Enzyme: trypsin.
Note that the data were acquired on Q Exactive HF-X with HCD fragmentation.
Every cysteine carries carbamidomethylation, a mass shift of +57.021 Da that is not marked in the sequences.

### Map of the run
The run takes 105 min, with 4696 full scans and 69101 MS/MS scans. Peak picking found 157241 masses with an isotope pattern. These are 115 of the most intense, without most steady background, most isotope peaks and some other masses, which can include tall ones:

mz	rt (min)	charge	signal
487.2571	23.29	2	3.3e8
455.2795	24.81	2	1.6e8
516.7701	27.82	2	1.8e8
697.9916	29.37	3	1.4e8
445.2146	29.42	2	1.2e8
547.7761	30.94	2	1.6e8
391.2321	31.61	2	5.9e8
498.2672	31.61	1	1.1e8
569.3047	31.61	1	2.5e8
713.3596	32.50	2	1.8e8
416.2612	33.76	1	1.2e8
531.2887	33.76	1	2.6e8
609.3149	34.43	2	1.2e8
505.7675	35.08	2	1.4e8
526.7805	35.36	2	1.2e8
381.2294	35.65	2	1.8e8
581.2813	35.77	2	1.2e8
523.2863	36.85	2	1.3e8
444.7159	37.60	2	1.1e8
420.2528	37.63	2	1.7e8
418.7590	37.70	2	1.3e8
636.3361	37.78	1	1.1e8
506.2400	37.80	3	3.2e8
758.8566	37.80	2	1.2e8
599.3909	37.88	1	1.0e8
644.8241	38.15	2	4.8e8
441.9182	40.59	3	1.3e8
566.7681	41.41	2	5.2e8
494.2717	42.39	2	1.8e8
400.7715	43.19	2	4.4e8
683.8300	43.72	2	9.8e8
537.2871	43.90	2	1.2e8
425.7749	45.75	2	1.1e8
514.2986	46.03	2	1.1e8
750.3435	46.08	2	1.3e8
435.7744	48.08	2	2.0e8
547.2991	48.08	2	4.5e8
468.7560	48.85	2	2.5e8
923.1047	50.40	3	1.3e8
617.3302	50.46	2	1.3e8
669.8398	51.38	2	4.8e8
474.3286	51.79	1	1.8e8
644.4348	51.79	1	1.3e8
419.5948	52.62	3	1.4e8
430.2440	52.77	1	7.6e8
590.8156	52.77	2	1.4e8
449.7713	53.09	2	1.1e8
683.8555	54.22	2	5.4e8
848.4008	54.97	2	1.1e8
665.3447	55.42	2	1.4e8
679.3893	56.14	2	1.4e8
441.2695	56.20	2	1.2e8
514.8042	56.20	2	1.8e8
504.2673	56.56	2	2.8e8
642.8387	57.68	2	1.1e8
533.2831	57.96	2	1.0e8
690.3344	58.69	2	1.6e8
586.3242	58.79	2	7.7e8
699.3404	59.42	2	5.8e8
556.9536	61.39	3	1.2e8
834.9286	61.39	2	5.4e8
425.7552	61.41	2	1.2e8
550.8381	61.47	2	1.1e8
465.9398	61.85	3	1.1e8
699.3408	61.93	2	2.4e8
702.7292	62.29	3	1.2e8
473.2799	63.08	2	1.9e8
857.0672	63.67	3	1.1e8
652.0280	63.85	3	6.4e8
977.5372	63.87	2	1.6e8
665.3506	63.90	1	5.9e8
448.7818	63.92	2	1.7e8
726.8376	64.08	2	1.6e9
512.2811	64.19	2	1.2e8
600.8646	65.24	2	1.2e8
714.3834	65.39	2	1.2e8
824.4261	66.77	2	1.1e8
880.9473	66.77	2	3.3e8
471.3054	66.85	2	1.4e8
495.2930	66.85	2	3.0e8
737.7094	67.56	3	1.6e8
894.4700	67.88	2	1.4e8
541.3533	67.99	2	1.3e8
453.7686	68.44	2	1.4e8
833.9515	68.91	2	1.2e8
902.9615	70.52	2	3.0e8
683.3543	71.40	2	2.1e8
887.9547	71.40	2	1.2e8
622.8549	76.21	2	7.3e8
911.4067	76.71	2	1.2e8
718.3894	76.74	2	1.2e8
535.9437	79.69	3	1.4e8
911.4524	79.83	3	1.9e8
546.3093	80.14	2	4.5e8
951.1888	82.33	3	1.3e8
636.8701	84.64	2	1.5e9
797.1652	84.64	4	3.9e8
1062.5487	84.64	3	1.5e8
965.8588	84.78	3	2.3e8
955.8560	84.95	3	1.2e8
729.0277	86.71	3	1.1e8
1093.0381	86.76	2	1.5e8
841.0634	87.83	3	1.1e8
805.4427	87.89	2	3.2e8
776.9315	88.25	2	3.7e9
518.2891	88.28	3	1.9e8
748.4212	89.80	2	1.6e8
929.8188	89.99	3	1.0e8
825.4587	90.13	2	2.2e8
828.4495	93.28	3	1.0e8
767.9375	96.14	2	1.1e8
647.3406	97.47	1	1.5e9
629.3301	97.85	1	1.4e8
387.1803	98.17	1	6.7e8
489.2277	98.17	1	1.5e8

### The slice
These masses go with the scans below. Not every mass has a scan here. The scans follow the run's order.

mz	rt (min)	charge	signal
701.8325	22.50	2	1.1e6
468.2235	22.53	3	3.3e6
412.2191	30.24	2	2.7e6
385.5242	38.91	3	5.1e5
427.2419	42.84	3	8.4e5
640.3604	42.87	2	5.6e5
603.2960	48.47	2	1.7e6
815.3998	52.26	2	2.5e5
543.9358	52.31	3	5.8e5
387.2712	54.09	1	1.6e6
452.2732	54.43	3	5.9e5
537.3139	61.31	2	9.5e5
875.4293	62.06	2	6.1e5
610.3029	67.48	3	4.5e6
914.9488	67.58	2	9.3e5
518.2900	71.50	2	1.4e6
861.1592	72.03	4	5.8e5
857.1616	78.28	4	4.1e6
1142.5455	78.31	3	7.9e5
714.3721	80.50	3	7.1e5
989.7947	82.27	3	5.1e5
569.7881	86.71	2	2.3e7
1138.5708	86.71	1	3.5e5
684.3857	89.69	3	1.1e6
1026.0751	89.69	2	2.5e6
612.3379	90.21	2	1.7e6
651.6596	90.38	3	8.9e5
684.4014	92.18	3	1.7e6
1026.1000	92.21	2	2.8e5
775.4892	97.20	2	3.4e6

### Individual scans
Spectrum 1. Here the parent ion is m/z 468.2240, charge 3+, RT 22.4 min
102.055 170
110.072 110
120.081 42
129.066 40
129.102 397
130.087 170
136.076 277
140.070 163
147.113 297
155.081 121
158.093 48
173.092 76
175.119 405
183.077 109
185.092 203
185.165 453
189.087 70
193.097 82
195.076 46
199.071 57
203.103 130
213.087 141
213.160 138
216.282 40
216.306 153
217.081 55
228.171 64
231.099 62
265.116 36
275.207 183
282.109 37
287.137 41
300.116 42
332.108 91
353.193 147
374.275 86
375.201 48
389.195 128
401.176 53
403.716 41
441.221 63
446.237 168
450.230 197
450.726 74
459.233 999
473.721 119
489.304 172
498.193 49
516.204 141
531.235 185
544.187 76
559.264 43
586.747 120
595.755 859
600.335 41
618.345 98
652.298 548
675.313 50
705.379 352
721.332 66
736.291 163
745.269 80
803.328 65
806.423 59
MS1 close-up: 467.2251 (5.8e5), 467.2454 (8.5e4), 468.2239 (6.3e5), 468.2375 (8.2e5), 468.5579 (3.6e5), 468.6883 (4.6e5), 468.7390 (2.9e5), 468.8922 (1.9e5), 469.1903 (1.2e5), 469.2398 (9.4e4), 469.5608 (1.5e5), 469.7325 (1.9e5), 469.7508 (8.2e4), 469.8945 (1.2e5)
Suggested sequence: VLEDRDNDAAER (secure)
Peak labels: {"102.055": "Imm-E", "158.093": "y1-NH3", "175.119": "y1", "185.165": "a2", "213.160": "b2", "287.137": "y2-NH3", "375.201": "y3", "401.176": "EDR internal", "446.237": "y4", "473.721": "y8 2+", "516.204": "EDRD internal", "531.235": "y9 2+", "586.747": "y10-H2O 2+", "595.755": "y10 2+", "652.298": "y11 2+", "675.313": "y6"}

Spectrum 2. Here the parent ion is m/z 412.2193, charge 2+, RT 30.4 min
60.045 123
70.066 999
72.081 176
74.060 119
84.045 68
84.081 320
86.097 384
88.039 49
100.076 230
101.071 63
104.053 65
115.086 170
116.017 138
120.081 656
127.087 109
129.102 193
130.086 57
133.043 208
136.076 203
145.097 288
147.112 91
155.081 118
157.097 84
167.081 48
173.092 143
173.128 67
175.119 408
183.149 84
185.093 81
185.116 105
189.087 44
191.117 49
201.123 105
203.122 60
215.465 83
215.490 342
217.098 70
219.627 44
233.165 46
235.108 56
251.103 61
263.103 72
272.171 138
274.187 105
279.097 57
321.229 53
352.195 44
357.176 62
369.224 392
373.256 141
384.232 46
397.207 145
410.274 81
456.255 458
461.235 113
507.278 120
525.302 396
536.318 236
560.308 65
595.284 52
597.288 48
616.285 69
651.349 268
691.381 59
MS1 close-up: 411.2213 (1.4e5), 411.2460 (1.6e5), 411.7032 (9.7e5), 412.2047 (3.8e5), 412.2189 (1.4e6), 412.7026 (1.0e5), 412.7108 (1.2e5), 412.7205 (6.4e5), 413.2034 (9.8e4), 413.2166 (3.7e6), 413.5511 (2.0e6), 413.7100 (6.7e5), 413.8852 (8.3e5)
Suggested sequence: ATDYVVR (favoured)
Peak labels: {"72.081": "Imm-V", "74.060": "Imm-T", "88.039": "Imm-D", "136.076": "Imm-Y", "145.097": "a2", "155.081": "b2-H2O", "173.092": "b2", "175.119": "y1", "274.187": "y2", "373.256": "y3", "536.318": "y4", "651.349": "y5"}

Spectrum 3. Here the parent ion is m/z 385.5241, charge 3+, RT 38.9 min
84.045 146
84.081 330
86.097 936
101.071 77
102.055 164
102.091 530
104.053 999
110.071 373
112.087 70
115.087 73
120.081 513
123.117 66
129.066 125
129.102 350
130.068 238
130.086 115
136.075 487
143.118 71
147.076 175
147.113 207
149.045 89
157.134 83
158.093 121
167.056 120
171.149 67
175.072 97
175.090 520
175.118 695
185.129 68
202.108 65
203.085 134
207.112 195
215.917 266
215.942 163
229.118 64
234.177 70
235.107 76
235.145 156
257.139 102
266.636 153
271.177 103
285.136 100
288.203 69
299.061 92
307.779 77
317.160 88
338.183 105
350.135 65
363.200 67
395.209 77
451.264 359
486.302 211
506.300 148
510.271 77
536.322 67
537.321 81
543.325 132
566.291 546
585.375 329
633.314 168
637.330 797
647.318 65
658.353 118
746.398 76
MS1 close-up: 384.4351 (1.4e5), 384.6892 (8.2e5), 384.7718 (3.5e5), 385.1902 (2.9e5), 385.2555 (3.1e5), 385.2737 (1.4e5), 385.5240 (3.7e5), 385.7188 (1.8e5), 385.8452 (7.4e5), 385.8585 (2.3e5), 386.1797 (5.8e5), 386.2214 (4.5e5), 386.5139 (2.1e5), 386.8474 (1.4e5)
Suggested sequence: SSSFLTHGYR (secure)
Peak labels: {"86.097": "Imm-L/I", "110.071": "Imm-H", "112.087": "Imm-R-NH3", "120.081": "Imm-F", "136.075": "Imm-Y", "147.076": "a2", "158.093": "y1-NH3", "175.072": "b2", "175.118": "y1", "266.636": "y4 2+", "317.160": "y5 2+", "338.183": "y2", "395.209": "y3", "633.314": "y5", "746.398": "y6"}

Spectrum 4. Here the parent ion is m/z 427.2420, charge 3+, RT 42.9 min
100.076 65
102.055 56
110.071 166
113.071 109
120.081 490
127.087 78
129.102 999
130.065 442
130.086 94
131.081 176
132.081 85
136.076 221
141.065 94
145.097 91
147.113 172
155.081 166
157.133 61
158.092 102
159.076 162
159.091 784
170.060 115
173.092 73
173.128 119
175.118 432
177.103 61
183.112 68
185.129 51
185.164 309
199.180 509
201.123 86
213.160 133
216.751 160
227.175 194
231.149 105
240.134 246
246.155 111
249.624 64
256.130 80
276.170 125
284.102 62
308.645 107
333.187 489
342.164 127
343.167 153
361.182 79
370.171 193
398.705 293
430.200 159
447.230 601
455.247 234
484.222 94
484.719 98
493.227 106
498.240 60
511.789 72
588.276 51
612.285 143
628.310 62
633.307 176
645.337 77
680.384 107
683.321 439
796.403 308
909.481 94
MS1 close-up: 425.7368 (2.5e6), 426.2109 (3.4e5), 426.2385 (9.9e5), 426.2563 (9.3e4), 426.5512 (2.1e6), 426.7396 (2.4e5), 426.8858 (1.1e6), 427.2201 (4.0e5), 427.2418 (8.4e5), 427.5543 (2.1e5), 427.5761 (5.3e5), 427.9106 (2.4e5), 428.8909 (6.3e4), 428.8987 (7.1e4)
Suggested sequence: GTVIIIANHGER (secure)
Peak labels: {"102.055": "Imm-E", "110.071": "Imm-H", "131.081": "a2", "141.065": "b2-H2O", "158.092": "y1-NH3", "159.076": "b2", "175.118": "y1", "240.134": "b3-H2O", "249.624": "y4 2+", "342.164": "y6 2+", "361.182": "y3", "398.705": "y7 2+", "455.247": "y8 2+", "498.240": "y4", "511.789": "y9 2+", "612.285": "y5", "683.321": "y6", "796.403": "y7", "909.481": "y8"}

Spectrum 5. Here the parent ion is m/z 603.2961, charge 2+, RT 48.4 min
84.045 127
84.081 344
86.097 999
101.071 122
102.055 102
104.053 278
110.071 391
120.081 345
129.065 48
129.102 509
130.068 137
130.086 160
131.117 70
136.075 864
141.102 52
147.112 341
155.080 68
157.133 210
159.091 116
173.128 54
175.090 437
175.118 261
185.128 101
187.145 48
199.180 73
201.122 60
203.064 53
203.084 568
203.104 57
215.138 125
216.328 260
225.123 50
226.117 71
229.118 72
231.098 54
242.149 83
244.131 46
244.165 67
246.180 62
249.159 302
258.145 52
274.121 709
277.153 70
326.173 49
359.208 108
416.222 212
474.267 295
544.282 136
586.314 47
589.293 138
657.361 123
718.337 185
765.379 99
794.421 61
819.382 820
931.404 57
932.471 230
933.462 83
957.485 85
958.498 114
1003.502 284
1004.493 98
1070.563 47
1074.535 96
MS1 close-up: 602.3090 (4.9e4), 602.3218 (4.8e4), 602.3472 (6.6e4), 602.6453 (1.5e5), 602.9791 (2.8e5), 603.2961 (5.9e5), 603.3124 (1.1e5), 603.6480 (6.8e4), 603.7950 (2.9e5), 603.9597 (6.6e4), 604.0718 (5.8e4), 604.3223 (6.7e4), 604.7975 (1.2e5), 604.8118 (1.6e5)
Suggested sequence: MAAITEDGLER (secure)
Peak labels: {"84.045": "Imm-E-H2O", "86.097": "Imm-L/I", "102.055": "Imm-E", "104.053": "Imm-M", "157.133": "AI-CO internal", "175.090": "a2", "175.118": "y1", "185.128": "AI internal", "187.145": "IT-CO internal", "203.084": "b2", "203.104": "TE-CO internal", "215.138": "IT internal", "231.098": "TE internal", "274.121": "b3", "474.267": "y4", "589.293": "y5", "718.337": "y6", "819.382": "y7", "932.471": "y8", "1003.502": "y9", "1074.535": "y10"}

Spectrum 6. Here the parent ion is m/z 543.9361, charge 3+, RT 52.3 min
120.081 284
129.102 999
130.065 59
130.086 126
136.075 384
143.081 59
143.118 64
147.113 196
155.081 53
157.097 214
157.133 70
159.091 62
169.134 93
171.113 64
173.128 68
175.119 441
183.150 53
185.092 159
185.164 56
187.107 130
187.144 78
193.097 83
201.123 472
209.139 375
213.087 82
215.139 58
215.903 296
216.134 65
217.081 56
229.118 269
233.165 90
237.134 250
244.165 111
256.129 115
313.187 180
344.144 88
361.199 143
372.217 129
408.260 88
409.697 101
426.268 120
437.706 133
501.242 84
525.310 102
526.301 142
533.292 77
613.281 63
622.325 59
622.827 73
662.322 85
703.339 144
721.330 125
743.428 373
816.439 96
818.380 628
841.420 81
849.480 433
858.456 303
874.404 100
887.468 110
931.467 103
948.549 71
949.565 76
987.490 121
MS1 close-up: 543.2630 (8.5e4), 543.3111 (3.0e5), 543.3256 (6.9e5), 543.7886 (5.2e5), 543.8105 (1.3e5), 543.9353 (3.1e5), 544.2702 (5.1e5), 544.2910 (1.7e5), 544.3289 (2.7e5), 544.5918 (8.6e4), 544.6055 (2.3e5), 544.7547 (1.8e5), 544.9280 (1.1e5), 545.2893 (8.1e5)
Suggested sequence: GVDDPSKLPGYYYR (secure)
Peak labels: {"129.102": "a2", "136.075": "Imm-Y", "157.097": "b2", "175.119": "y1", "313.187": "PSK internal", "409.697": "y6 2+", "426.268": "PSKL internal", "501.242": "y3", "622.325": "y10 2+", "622.827": "y10 2+ 13C", "721.330": "y5", "818.380": "y6", "931.467": "y7"}
Apparently also in the isolation window: VEDPLSEAVK (2+, m/z 543.79): y1 147.113, b2 229.118, b3 344.144, y5 533.292, y7 743.428, y8 858.456

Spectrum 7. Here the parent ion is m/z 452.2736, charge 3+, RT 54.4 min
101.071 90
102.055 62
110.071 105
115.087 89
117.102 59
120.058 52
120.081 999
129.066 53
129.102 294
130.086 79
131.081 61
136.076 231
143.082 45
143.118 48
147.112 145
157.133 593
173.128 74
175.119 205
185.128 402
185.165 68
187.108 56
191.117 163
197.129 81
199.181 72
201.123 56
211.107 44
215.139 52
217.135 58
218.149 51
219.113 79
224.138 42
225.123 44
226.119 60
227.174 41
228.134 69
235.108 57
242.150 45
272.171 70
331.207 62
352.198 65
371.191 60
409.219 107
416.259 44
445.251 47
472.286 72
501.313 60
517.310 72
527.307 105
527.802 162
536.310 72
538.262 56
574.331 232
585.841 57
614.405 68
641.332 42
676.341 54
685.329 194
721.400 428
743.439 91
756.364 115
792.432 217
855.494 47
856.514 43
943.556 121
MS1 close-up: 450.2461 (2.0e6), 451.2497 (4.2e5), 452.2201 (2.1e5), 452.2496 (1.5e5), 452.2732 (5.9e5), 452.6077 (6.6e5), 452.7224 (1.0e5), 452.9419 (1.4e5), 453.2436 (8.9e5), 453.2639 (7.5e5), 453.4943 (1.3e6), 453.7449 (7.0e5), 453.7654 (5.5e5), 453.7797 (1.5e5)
Suggested sequence: ALVQSIELSK(+14.02)PR (probable)
Peak labels: {"101.071": "Imm-Q", "102.055": "Imm-E", "157.133": "a2", "175.119": "y1", "185.128": "b2", "272.171": "y2", "472.286": "y8 2+", "501.313": "y4", "527.307": "y9-H2O 2+", "527.802": "y9-NH3 2+", "536.310": "y9 2+", "585.841": "y10 2+", "743.439": "y6", "856.514": "y7", "943.556": "y8"}

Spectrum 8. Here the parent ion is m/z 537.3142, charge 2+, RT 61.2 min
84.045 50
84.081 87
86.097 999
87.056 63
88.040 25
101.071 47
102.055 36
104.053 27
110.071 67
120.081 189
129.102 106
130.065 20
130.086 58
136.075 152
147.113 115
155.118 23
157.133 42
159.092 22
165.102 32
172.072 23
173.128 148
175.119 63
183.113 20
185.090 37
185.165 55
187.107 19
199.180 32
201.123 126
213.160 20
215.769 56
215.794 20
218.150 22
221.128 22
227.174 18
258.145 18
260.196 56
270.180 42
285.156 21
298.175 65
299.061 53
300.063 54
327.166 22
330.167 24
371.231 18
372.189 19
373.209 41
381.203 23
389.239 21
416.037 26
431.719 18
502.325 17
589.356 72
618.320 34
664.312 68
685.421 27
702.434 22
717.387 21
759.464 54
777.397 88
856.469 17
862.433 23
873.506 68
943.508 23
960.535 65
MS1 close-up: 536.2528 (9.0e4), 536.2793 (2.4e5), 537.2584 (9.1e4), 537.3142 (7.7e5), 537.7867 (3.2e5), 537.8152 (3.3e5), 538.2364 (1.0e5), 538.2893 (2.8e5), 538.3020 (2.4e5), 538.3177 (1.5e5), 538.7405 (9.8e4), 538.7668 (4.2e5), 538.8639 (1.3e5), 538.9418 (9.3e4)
Suggested sequence: LSNGLSLELK (secure)
Peak labels: {"84.045": "Imm-E-H2O", "84.081": "Imm-K-NH3", "86.097": "Imm-L/I", "87.056": "Imm-N", "102.055": "Imm-E", "129.102": "y1-H2O", "130.086": "y1-NH3", "147.113": "y1", "172.072": "NG internal", "173.128": "a2", "183.113": "b2-H2O", "201.123": "b2", "258.145": "GLS internal", "260.196": "y2", "285.156": "NGL internal", "330.167": "SLE internal", "371.231": "y3-H2O", "372.189": "b4", "389.239": "y3", "502.325": "y4", "589.356": "y5", "685.421": "y6-NH3", "702.434": "y6", "759.464": "y7", "856.469": "y8-NH3", "873.506": "y8", "943.508": "y9-NH3", "960.535": "y9"}

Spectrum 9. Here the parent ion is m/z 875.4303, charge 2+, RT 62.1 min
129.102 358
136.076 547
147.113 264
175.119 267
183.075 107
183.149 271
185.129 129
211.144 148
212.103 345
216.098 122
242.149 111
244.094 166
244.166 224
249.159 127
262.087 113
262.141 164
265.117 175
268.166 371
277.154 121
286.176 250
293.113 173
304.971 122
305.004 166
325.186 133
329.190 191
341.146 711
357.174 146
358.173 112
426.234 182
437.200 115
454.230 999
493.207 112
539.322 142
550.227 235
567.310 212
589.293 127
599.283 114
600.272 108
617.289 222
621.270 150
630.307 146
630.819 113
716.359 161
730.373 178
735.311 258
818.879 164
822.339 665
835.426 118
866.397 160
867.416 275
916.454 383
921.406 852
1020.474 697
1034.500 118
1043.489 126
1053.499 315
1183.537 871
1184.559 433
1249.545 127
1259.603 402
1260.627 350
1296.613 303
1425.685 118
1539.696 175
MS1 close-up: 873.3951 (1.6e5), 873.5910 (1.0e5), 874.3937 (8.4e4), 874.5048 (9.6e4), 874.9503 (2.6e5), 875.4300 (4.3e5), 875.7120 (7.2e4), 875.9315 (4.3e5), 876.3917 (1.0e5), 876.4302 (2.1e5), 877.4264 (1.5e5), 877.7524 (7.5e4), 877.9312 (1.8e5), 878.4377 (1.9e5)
Suggested sequence: LPNELYVVSNAGCADK (secure)
Peak labels: {"129.102": "y1-H2O", "136.076": "Imm-Y", "147.113": "y1", "183.149": "a2", "211.144": "b2", "212.103": "PN internal", "216.098": "NE-CO internal", "244.094": "NE internal", "249.159": "LY-CO internal", "262.141": "y2", "268.166": "VVS-H2O internal", "277.154": "LY internal", "286.176": "VVS internal", "325.186": "b3", "341.146": "PNE internal", "357.174": "NEL internal", "426.234": "a4", "437.200": "b4-NH3", "454.230": "b4", "493.207": "y4", "550.227": "y5", "567.310": "b5", "617.289": "PNELY internal", "621.270": "y6", "716.359": "PNELYV internal", "730.373": "b6", "735.311": "y7", "818.879": "y15 2+", "822.339": "y8", "921.406": "y9", "1020.474": "y10", "1183.537": "y11", "1296.613": "y12", "1425.685": "y13", "1539.696": "y14"}

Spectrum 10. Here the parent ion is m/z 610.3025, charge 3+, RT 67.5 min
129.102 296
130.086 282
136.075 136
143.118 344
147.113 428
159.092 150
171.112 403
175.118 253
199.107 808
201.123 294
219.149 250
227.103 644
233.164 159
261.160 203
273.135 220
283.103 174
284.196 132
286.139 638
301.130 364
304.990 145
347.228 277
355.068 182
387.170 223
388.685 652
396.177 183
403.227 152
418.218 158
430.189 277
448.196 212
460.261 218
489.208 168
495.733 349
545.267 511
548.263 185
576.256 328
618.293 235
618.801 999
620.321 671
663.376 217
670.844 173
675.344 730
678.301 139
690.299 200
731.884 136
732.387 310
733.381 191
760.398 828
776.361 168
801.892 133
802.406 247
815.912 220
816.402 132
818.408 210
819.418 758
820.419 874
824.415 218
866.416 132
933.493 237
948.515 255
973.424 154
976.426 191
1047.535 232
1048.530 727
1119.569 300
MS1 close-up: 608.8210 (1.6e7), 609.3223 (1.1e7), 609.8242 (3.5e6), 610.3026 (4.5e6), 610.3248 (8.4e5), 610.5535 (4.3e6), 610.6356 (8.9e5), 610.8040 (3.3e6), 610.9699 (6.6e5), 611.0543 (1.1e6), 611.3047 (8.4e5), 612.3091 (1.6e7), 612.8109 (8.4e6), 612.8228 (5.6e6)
Suggested sequence: PEFDTPGHTQSWVSIK (probable)
Peak labels: {"129.102": "y1-H2O", "130.086": "y1-NH3", "147.113": "y1", "159.092": "Imm-W", "199.107": "a2", "227.103": "b2", "347.228": "y3", "489.208": "b4", "620.321": "y11 2+", "670.844": "y12 2+", "776.361": "b14-H2O 2+", "801.892": "y14 2+", "866.416": "y15 2+", "948.515": "y8"}

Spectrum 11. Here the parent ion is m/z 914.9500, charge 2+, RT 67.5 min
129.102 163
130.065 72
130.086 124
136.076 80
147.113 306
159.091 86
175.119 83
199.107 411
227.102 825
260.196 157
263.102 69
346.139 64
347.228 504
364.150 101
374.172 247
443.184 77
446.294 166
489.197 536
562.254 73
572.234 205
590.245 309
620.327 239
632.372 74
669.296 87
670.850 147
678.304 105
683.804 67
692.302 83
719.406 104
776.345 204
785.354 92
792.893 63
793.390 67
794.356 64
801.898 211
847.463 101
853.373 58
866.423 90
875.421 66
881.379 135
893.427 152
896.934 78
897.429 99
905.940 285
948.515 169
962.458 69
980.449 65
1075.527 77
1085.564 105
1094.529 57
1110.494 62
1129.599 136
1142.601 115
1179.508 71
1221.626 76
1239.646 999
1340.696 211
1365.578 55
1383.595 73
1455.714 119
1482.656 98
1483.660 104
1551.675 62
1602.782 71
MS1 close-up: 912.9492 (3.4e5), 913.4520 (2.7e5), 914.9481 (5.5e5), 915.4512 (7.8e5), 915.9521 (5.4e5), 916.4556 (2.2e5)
Same neutral mass as scan 10, in a different charge state and at about the same time. The peaks in common include scan 10's b4, y1, y3, y8, y11 2+, y12 2+, y14 2+ and y15 2+.
Suggested sequence: PEFDTPGHTQSWVSIK (secure)
Peak labels: {"129.102": "y1-H2O", "130.086": "y1-NH3", "147.113": "y1", "159.091": "Imm-W", "199.107": "a2", "227.102": "b2", "260.196": "y2", "263.102": "FD internal", "346.139": "FDT-H2O internal", "347.228": "y3", "364.150": "FDT internal", "374.172": "b3", "446.294": "y4", "489.197": "b4", "562.254": "a5", "572.234": "b5-H2O", "590.245": "b5", "620.327": "y11 2+", "632.372": "y5", "669.296": "b6-H2O", "670.850": "y12 2+", "692.302": "b12 2+", "719.406": "y6", "776.345": "b14-H2O 2+", "785.354": "b14 2+", "792.893": "y14-H2O 2+", "793.390": "y14-NH3 2+", "801.898": "y14 2+", "847.463": "y7", "866.423": "y15 2+", "881.379": "b8", "905.940": "parent-H2O 2+", "948.515": "y8", "1085.564": "y9", "1110.494": "b10", "1142.601": "y10", "1179.508": "b11-H2O", "1221.626": "y11-H2O", "1239.646": "y11", "1340.696": "y12", "1365.578": "b12-H2O", "1383.595": "b12", "1455.714": "y13", "1482.656": "b13", "1483.660": "b13 13C", "1551.675": "b14-H2O", "1602.782": "y14"}

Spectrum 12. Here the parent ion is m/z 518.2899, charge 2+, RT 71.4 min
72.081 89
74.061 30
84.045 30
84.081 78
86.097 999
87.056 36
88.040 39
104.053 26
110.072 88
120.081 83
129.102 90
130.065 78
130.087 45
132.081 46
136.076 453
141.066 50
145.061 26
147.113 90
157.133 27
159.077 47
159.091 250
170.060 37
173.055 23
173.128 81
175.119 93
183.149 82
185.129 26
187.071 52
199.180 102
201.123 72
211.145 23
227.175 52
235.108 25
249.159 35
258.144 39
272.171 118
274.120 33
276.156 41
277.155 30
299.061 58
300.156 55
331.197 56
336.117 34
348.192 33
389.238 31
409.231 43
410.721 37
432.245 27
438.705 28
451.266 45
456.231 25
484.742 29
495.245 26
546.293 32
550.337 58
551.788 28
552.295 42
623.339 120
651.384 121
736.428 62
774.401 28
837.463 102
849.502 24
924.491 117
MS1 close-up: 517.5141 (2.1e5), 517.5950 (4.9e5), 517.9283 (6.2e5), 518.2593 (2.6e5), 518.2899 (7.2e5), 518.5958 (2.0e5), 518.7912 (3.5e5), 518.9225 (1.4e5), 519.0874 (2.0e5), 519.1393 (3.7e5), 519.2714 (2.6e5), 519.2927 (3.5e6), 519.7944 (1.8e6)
Suggested sequence: ADLIAYLEK (secure)
Peak labels: {"84.045": "Imm-E-H2O", "84.081": "Imm-K-NH3", "86.097": "Imm-L/I", "88.040": "Imm-D", "129.102": "y1-H2O", "130.087": "y1-NH3", "136.076": "Imm-Y", "147.113": "y1", "157.133": "IA-CO internal", "159.077": "a2", "185.129": "IA internal", "187.071": "b2", "199.180": "LI-CO internal", "227.175": "LI internal", "235.108": "AY internal", "249.159": "YL-CO internal", "258.144": "y2-H2O", "276.156": "y2", "277.155": "YL internal", "300.156": "b3", "348.192": "IAY internal", "389.238": "y3", "552.295": "y4", "623.339": "y5", "736.428": "y6", "849.502": "y7"}

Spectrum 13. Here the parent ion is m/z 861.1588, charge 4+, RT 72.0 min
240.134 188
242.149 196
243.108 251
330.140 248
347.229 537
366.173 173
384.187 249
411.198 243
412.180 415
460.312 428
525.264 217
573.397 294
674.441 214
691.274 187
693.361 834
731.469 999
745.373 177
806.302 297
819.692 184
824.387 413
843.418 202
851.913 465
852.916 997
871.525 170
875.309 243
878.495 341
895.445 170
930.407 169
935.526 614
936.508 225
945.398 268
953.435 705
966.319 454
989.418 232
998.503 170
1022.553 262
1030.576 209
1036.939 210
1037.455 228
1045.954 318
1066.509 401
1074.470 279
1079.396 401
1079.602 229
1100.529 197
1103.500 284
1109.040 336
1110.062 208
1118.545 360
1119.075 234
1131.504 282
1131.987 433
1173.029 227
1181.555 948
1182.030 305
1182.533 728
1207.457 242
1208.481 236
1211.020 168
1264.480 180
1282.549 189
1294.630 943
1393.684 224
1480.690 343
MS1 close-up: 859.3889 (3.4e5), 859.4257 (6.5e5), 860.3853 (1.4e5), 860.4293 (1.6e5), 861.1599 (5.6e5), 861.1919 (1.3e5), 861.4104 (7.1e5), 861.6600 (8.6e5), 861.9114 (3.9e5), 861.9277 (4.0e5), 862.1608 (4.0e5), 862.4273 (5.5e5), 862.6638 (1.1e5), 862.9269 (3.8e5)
Suggested sequence: KESEGCDCLQGFQLTHSLGGGTGSGM(+15.99)GTLLISK (secure)
Peak labels: {"240.134": "b2-H2O", "347.229": "y3", "460.312": "y4", "573.397": "y5", "674.441": "y6", "691.274": "b6", "731.469": "y7", "806.302": "b7", "871.525": "y9-CH4SO", "878.495": "y8", "895.445": "y19 2+", "935.526": "y9", "966.319": "b8", "989.418": "b17 2+", "1022.553": "y10", "1036.939": "b18-H2O 2+", "1037.455": "b18-NH3 2+", "1045.954": "b18 2+", "1074.470": "b19 2+", "1079.396": "b9", "1131.504": "b21 2+", "1173.029": "b22-H2O 2+", "1182.030": "b22 2+", "1182.533": "b22 2+ 13C", "1207.457": "b10", "1264.480": "b11", "1282.549": "b25 2+"}

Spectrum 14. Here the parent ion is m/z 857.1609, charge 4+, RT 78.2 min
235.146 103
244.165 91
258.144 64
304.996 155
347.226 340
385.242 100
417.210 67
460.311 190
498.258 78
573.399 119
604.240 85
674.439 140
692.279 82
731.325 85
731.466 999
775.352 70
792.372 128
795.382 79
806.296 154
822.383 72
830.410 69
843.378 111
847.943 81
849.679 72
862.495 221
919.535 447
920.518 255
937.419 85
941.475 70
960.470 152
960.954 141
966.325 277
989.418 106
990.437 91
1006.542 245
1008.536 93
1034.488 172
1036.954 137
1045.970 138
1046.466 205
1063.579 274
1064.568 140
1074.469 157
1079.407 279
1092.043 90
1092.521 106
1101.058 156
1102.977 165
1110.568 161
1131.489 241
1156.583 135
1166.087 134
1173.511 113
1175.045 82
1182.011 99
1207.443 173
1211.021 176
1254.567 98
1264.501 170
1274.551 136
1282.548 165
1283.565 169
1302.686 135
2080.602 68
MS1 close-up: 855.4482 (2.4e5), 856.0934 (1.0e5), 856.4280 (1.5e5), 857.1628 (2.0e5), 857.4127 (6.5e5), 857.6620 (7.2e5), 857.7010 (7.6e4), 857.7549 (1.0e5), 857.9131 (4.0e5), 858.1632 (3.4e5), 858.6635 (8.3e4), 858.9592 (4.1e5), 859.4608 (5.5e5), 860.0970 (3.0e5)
Against scan 13, the neutral mass is about 15.99 Da lighter. Recurring here: that scan's b21 2+, b22 2+, b25 2+, y3, y4, y5, y6 and y7. Moved by the same mass: that scan's y8 to 862.495, y9 to 919.535, y10 to 1006.542.
Suggested sequence: KESEGCDCLQGFQLTHSLGGGTGSGMGTLLISK (secure)
Peak labels: {"258.144": "b2", "347.226": "y3", "385.242": "GTLL internal", "460.311": "y4", "573.399": "y5", "604.240": "b10 2+", "674.439": "y6", "731.466": "y7", "806.296": "b7", "862.495": "y8", "919.535": "y9", "966.325": "b8", "989.418": "b17 2+", "1006.542": "y10", "1036.954": "b18-H2O 2+", "1045.970": "b18 2+", "1046.466": "b18 2+ 13C", "1063.579": "y11", "1074.469": "b19 2+", "1079.407": "b9", "1101.058": "y23-H2O 2+", "1102.977": "b20 2+", "1131.489": "b21 2+", "1173.511": "b22-NH3 2+", "1182.011": "b22 2+", "1207.443": "b10", "1264.501": "b11", "1282.548": "b25 2+"}

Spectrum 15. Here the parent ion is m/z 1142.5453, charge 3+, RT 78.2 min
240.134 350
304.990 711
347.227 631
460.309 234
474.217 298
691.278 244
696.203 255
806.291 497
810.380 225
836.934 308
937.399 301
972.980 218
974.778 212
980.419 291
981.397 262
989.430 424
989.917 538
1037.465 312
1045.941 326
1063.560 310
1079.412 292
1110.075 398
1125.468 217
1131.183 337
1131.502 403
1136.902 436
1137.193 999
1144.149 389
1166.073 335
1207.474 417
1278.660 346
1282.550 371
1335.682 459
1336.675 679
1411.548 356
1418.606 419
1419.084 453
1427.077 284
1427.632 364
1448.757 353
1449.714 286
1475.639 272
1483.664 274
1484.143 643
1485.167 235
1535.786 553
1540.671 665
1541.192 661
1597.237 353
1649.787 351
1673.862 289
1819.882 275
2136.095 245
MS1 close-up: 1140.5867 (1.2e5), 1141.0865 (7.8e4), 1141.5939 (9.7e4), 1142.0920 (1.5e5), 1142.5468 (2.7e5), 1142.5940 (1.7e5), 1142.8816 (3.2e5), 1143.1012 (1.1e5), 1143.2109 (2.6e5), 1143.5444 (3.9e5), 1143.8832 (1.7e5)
Same neutral mass as scan 14, in a different charge state and at about the same time. Shared peaks include that scan's b7, b9, b17 2+, b21 2+, b25 2+, y3, y4 and y11.
Suggested sequence: KESEGCDCLQGFQLTHSLGGGTGSGMGTLLISK (probable)
Peak labels: {"240.134": "b2-H2O", "347.227": "y3", "460.309": "y4", "474.217": "b4", "691.278": "b6", "806.291": "b7", "836.934": "y18 2+", "937.399": "b16-NH3 2+", "980.419": "b17-H2O 2+", "989.430": "b17 2+", "1037.465": "b18-NH3 2+", "1045.941": "b18 2+", "1063.560": "y11", "1079.412": "b9", "1110.075": "y23 2+", "1131.502": "b21 2+", "1207.474": "b10", "1278.660": "y14", "1282.550": "b25 2+", "1335.682": "y15", "1336.675": "y15 13C", "1411.548": "b12", "1418.606": "b28-NH3 2+", "1448.757": "y16", "1483.664": "b29 2+", "1535.786": "y17", "1541.192": "y30 2+"}

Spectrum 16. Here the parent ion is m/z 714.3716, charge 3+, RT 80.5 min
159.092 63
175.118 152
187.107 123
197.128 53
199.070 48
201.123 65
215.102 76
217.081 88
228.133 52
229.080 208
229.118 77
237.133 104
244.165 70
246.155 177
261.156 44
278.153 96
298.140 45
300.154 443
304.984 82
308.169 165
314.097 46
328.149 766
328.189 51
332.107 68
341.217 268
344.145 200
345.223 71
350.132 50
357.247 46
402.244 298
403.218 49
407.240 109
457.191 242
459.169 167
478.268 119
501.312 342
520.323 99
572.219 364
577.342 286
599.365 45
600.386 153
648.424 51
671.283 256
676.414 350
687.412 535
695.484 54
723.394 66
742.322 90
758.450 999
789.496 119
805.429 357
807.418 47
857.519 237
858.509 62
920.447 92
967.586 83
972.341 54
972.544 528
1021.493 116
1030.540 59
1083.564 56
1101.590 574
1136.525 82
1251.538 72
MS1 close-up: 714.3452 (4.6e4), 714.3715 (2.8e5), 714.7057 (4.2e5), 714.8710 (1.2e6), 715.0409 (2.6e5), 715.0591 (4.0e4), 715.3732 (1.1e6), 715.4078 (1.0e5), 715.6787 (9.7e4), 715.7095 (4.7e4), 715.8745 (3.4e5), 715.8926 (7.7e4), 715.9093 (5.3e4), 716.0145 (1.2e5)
Suggested sequence: VHAVIGVLTDDTDPMVTVMK (secure)
Peak labels: {"237.133": "b2", "278.153": "y2", "308.169": "b3", "314.097": "TDD-H2O internal", "332.107": "TDD internal", "341.217": "AVIG internal", "403.218": "y7 2+", "407.240": "b4", "478.268": "y4", "520.323": "b5", "577.342": "b6", "676.414": "b7", "789.496": "b8", "805.429": "y7", "920.447": "y8", "1021.493": "y9", "1136.525": "y10", "1251.538": "y11"}

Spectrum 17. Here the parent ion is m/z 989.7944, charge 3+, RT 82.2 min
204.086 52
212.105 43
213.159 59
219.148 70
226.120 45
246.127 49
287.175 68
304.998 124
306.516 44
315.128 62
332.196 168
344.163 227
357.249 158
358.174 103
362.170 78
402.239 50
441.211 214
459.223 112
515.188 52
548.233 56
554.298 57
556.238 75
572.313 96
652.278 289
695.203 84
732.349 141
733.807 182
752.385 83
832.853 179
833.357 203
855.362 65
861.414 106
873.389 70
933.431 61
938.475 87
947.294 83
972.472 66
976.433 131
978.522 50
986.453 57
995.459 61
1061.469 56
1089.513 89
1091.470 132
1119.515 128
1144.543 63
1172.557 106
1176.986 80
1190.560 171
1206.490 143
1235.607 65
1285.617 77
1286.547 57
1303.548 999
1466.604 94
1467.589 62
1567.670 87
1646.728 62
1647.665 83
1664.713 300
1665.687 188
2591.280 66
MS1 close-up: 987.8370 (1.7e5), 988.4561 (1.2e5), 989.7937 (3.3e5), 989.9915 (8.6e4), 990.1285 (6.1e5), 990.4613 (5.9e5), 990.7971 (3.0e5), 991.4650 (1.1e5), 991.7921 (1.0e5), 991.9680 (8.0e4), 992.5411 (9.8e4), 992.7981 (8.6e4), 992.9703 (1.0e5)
Suggested sequence: LGSGGSISVSQQ(+0.98)RM(+15.99)GFNSGGSQTSVGSSYK (outside chance) / LGSGGSISVSQQRM(+15.99)GFN(+0.98)SGGSQTSVGSSYK (outside chance) / LGSGGSISVSQ(+0.98)QRM(+15.99)GFNSGGSQTSVGSSYK (outside chance) / LGSGGSISVSQQRM(+15.99)GFNSGGSQTSVGSSYK picked at isotope +1 (outside chance)
Peak labels for the leading candidate: {"441.211": "b6-H2O", "459.223": "b6", "554.298": "b7-H2O", "572.313": "b7", "855.362": "y17 2+", "933.431": "y18 2+", "938.475": "y9-H2O", "1061.469": "b22-H2O 2+"}

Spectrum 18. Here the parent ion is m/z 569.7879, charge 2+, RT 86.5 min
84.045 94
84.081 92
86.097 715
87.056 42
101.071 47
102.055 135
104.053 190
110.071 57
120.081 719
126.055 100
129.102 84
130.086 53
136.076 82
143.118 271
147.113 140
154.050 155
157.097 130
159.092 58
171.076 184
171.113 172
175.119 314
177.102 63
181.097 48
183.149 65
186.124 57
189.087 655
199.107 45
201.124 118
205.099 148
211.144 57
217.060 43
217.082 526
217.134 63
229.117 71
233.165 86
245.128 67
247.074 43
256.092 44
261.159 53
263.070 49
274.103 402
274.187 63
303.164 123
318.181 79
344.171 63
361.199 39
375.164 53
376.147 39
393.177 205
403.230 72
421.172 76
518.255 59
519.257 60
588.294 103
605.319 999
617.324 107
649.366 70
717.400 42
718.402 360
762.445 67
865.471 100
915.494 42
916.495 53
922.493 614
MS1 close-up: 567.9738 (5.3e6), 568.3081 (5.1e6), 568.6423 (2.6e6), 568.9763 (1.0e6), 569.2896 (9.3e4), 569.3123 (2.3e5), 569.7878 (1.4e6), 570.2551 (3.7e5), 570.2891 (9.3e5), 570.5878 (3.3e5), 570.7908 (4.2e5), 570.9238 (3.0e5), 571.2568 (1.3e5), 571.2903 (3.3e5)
Suggested sequence: SEGFLPFWR (secure)
Peak labels: {"84.045": "Imm-E-H2O", "86.097": "Imm-L/I", "102.055": "Imm-E", "120.081": "Imm-F", "159.092": "Imm-W", "175.119": "y1", "177.102": "GF-CO internal", "183.149": "LP-CO internal", "189.087": "a2", "205.099": "GF internal", "211.144": "LP internal", "217.082": "b2", "217.134": "PF-CO internal", "233.165": "FL-CO internal", "245.128": "PF internal", "256.092": "b3-H2O", "261.159": "FL internal", "274.103": "b3", "303.164": "y4 2+", "318.181": "GFL internal", "344.171": "y2-NH3", "361.199": "y2", "393.177": "a4", "421.172": "b4", "588.294": "y4-NH3", "605.319": "y4", "718.402": "y5", "865.471": "y6", "922.493": "y7"}

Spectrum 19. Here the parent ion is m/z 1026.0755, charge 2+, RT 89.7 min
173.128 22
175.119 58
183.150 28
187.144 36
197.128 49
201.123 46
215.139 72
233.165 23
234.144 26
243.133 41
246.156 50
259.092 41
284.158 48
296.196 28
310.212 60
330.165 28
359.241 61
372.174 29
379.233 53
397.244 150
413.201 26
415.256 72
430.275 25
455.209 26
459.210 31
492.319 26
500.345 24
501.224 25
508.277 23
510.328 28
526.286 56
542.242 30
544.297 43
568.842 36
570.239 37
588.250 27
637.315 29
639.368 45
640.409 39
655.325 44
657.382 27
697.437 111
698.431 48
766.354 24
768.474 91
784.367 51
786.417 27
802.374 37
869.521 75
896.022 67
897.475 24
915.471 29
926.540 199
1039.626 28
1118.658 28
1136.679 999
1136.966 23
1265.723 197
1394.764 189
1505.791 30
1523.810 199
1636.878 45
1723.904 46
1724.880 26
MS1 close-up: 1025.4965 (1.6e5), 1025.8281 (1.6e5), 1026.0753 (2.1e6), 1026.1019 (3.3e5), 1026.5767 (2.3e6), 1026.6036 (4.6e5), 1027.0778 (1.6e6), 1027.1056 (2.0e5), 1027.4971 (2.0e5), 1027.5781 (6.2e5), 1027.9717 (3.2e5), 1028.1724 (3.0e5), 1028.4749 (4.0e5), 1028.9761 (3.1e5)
Suggested sequence: ITLSLEEEPLGTAGPLALAR (secure)
Peak labels: {"173.128": "LS-CO internal", "175.119": "y1", "187.144": "a2", "197.128": "b2-H2O", "201.123": "LS internal", "215.139": "b2", "243.133": "LE internal", "246.156": "y2", "259.092": "EE internal", "310.212": "b3-H2O", "330.165": "SLE internal", "359.241": "y3", "372.174": "LEE internal", "397.244": "b4-H2O", "415.256": "b4", "430.275": "y4", "459.210": "SLEE internal", "510.328": "b5-H2O", "568.842": "y12 2+", "639.368": "b6-H2O", "640.409": "y6", "657.382": "b6", "697.437": "y7", "768.474": "y8", "786.417": "b7", "869.521": "y9", "915.471": "b8", "926.540": "y10", "1039.626": "y11", "1118.658": "y12-H2O", "1136.679": "y12", "1265.723": "y13", "1394.764": "y14", "1505.791": "y15-H2O", "1523.810": "y15", "1636.878": "y16", "1723.904": "y17"}

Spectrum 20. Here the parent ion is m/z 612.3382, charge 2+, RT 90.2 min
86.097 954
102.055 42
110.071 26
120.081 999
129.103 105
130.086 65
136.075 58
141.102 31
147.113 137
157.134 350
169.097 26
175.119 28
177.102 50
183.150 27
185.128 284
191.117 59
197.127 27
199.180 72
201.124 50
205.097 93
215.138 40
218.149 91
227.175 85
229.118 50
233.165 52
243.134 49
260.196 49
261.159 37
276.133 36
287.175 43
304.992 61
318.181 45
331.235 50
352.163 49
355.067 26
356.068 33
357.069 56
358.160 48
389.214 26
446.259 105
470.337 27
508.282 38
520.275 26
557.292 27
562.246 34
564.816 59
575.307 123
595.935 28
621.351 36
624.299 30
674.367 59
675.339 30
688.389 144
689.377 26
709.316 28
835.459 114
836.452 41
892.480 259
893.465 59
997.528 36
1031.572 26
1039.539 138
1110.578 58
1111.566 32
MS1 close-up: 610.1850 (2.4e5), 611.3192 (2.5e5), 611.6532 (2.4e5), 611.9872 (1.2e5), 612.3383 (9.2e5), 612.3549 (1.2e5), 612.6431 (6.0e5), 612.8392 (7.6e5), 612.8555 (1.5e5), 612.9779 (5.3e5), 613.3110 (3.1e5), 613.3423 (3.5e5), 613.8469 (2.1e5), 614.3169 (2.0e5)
Suggested sequence: LAFGFLEDIAK (secure)
Peak labels: {"86.097": "Imm-L/I", "102.055": "Imm-E", "120.081": "Imm-F", "129.103": "y1-H2O", "130.086": "y1-NH3", "147.113": "y1", "157.134": "a2", "177.102": "FG-CO internal", "185.128": "b2", "201.124": "y2-NH3", "205.097": "FG internal", "215.138": "LE-CO internal", "218.149": "y2", "229.118": "DI internal", "233.165": "FL-CO internal", "243.134": "LE internal", "261.159": "FL internal", "276.133": "AFG internal", "318.181": "GFL internal", "331.235": "y3", "352.163": "FGF internal", "358.160": "LED internal", "389.214": "b4", "446.259": "y4", "520.275": "y9 2+", "557.292": "y5-H2O", "575.307": "y5", "688.389": "y6", "835.459": "y7", "892.480": "y8", "1039.539": "y9", "1110.578": "y10"}

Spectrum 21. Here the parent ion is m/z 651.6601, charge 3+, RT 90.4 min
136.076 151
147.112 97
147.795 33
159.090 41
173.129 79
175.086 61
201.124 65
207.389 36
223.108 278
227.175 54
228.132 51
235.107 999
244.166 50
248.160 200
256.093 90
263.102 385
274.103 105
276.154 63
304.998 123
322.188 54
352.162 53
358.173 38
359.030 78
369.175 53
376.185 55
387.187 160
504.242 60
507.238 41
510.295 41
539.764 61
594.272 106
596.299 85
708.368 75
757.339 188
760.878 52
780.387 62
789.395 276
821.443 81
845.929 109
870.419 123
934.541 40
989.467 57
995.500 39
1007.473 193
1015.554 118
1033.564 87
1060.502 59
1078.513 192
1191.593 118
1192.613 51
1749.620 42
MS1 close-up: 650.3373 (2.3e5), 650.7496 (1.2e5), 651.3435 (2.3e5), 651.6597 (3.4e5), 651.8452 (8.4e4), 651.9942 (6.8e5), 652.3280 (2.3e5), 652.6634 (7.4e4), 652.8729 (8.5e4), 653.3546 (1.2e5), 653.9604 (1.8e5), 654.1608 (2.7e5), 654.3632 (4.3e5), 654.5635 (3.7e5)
Suggested sequence: DFIGSEILAHIYSSGDTK (secure)
Peak labels: {"136.076": "Imm-Y", "147.112": "y1", "227.175": "IL internal", "235.107": "a2", "248.160": "y2", "256.093": "GSE-H2O internal", "263.102": "b2", "274.103": "GSE internal", "322.188": "LAH internal", "358.173": "b3-H2O", "376.185": "b3", "387.187": "IGSE internal", "504.242": "y9 2+", "507.238": "y5", "539.764": "y10 2+", "594.272": "y6", "596.299": "y11 2+", "708.368": "y13-H2O 2+", "757.339": "y7", "760.878": "y14 2+", "780.387": "y15-H2O 2+", "789.395": "y15 2+", "845.929": "y16 2+", "870.419": "y8", "989.467": "y9-H2O", "1007.473": "y9", "1060.502": "y10-H2O", "1078.513": "y10", "1191.593": "y11"}

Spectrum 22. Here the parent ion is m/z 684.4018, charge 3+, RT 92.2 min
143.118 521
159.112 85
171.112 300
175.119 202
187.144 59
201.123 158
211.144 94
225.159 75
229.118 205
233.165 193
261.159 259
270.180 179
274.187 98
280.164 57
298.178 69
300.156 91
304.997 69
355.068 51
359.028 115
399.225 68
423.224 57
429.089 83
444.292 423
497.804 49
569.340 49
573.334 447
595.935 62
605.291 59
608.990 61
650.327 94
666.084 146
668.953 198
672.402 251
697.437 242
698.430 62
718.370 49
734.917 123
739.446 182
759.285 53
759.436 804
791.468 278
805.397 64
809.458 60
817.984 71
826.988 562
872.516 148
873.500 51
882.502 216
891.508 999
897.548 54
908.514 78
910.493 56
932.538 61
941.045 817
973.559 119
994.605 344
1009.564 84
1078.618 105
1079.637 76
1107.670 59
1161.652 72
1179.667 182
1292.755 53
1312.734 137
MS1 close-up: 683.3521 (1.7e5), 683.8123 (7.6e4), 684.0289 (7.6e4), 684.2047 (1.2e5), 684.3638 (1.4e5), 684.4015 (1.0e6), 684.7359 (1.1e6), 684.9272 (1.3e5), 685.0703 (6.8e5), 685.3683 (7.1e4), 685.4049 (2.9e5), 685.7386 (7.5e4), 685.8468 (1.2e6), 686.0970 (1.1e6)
Suggested sequence: GIVEALRPLETLSVEGLVR (secure)
Peak labels: {"143.118": "a2", "171.112": "b2", "175.119": "y1", "201.123": "LS internal", "211.144": "PL internal", "229.118": "VE internal", "270.180": "b3", "274.187": "y2", "300.156": "VEA internal", "399.225": "b4", "444.292": "y4", "573.334": "y5", "672.402": "y6", "734.917": "y13 2+", "739.446": "b7", "759.436": "y7", "791.468": "y14 2+", "817.984": "y15-H2O 2+", "826.988": "y15 2+", "872.516": "y8", "882.502": "y16-H2O 2+", "891.508": "y16 2+", "941.045": "y17 2+", "973.559": "y9", "1078.618": "b10", "1161.652": "b11-H2O", "1179.667": "b11", "1292.755": "b12", "1312.734": "y12"}

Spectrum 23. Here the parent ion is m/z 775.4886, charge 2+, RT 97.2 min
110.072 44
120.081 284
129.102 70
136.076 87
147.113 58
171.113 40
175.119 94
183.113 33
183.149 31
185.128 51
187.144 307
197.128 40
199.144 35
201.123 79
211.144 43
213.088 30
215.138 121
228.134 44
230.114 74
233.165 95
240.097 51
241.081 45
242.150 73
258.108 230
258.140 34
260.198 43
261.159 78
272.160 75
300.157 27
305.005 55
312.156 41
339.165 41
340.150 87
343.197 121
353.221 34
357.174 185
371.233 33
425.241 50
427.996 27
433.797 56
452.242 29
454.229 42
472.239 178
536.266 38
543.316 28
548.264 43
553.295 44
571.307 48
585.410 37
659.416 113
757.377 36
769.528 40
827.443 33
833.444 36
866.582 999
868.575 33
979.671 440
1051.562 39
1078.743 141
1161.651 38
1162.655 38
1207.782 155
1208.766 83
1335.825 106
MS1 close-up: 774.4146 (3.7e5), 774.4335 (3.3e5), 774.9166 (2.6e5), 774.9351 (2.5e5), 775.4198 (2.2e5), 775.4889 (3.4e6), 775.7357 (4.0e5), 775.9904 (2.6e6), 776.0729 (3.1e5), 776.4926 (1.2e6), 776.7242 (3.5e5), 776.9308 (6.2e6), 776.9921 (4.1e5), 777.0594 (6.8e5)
Suggested sequence: TIQEVLPALALLIR (secure)
Peak labels: {"175.119": "y1", "183.149": "LP-CO internal", "185.128": "AL internal", "187.144": "a2", "197.128": "b2-H2O", "211.144": "LP internal", "215.138": "b2", "230.114": "QE-CO internal", "240.097": "QE-H2O internal", "242.150": "IQ internal", "258.108": "QE internal", "339.165": "QEV-H2O internal", "343.197": "b3", "353.221": "PALA internal", "357.174": "QEV internal", "433.797": "y8 2+", "454.229": "b4-H2O", "472.239": "b4", "543.316": "a5", "553.295": "b5-H2O", "571.307": "b5", "585.410": "y5", "659.416": "y12-H2O 2+", "769.528": "y7", "866.582": "y8", "979.671": "y9", "1078.743": "y10", "1207.782": "y11", "1335.825": "y12"}

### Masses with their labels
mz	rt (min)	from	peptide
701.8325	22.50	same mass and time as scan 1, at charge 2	VLEDRDNDAAER
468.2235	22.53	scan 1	VLEDRDNDAAER
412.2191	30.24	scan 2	ATDYVVR (uncertain)
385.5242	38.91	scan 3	SSSFLTHGYR
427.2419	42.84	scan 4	GTVIIIANHGER
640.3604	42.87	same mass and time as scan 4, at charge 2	GTVIIIANHGER
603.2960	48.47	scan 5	MAAITEDGLER
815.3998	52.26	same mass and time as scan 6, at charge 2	GVDDPSKLPGYYYR
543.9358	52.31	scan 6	GVDDPSKLPGYYYR
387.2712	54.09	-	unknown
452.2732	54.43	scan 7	ALVQSIELSK(+14.02)PR
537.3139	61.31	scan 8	LSNGLSLELK
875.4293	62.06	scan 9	LPNELYVVSNAGCADK
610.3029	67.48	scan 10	PEFDTPGHTQSWVSIK
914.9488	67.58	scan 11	PEFDTPGHTQSWVSIK
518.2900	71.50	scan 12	ADLIAYLEK
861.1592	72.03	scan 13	KESEGCDCLQGFQLTHSLGGGTGSGM(+15.99)GTLLISK
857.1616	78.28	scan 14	KESEGCDCLQGFQLTHSLGGGTGSGMGTLLISK
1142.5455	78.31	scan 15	KESEGCDCLQGFQLTHSLGGGTGSGMGTLLISK
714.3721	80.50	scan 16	VHAVIGVLTDDTDPMVTVMK
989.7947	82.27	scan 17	LGSGGSISVSQQ(+0.98)RM(+15.99)GFNSGGSQTSVGSSYK (only a guess)
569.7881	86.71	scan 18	SEGFLPFWR
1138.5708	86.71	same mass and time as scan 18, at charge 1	SEGFLPFWR
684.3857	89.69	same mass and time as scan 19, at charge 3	ITLSLEEEPLGTAGPLALAR
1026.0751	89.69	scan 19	ITLSLEEEPLGTAGPLALAR
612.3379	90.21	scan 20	LAFGFLEDIAK
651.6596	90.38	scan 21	DFIGSEILAHIYSSGDTK
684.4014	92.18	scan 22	GIVEALRPLETLSVEGLVR
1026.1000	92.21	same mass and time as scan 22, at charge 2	GIVEALRPLETLSVEGLVR
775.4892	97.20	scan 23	TIQEVLPALALLIR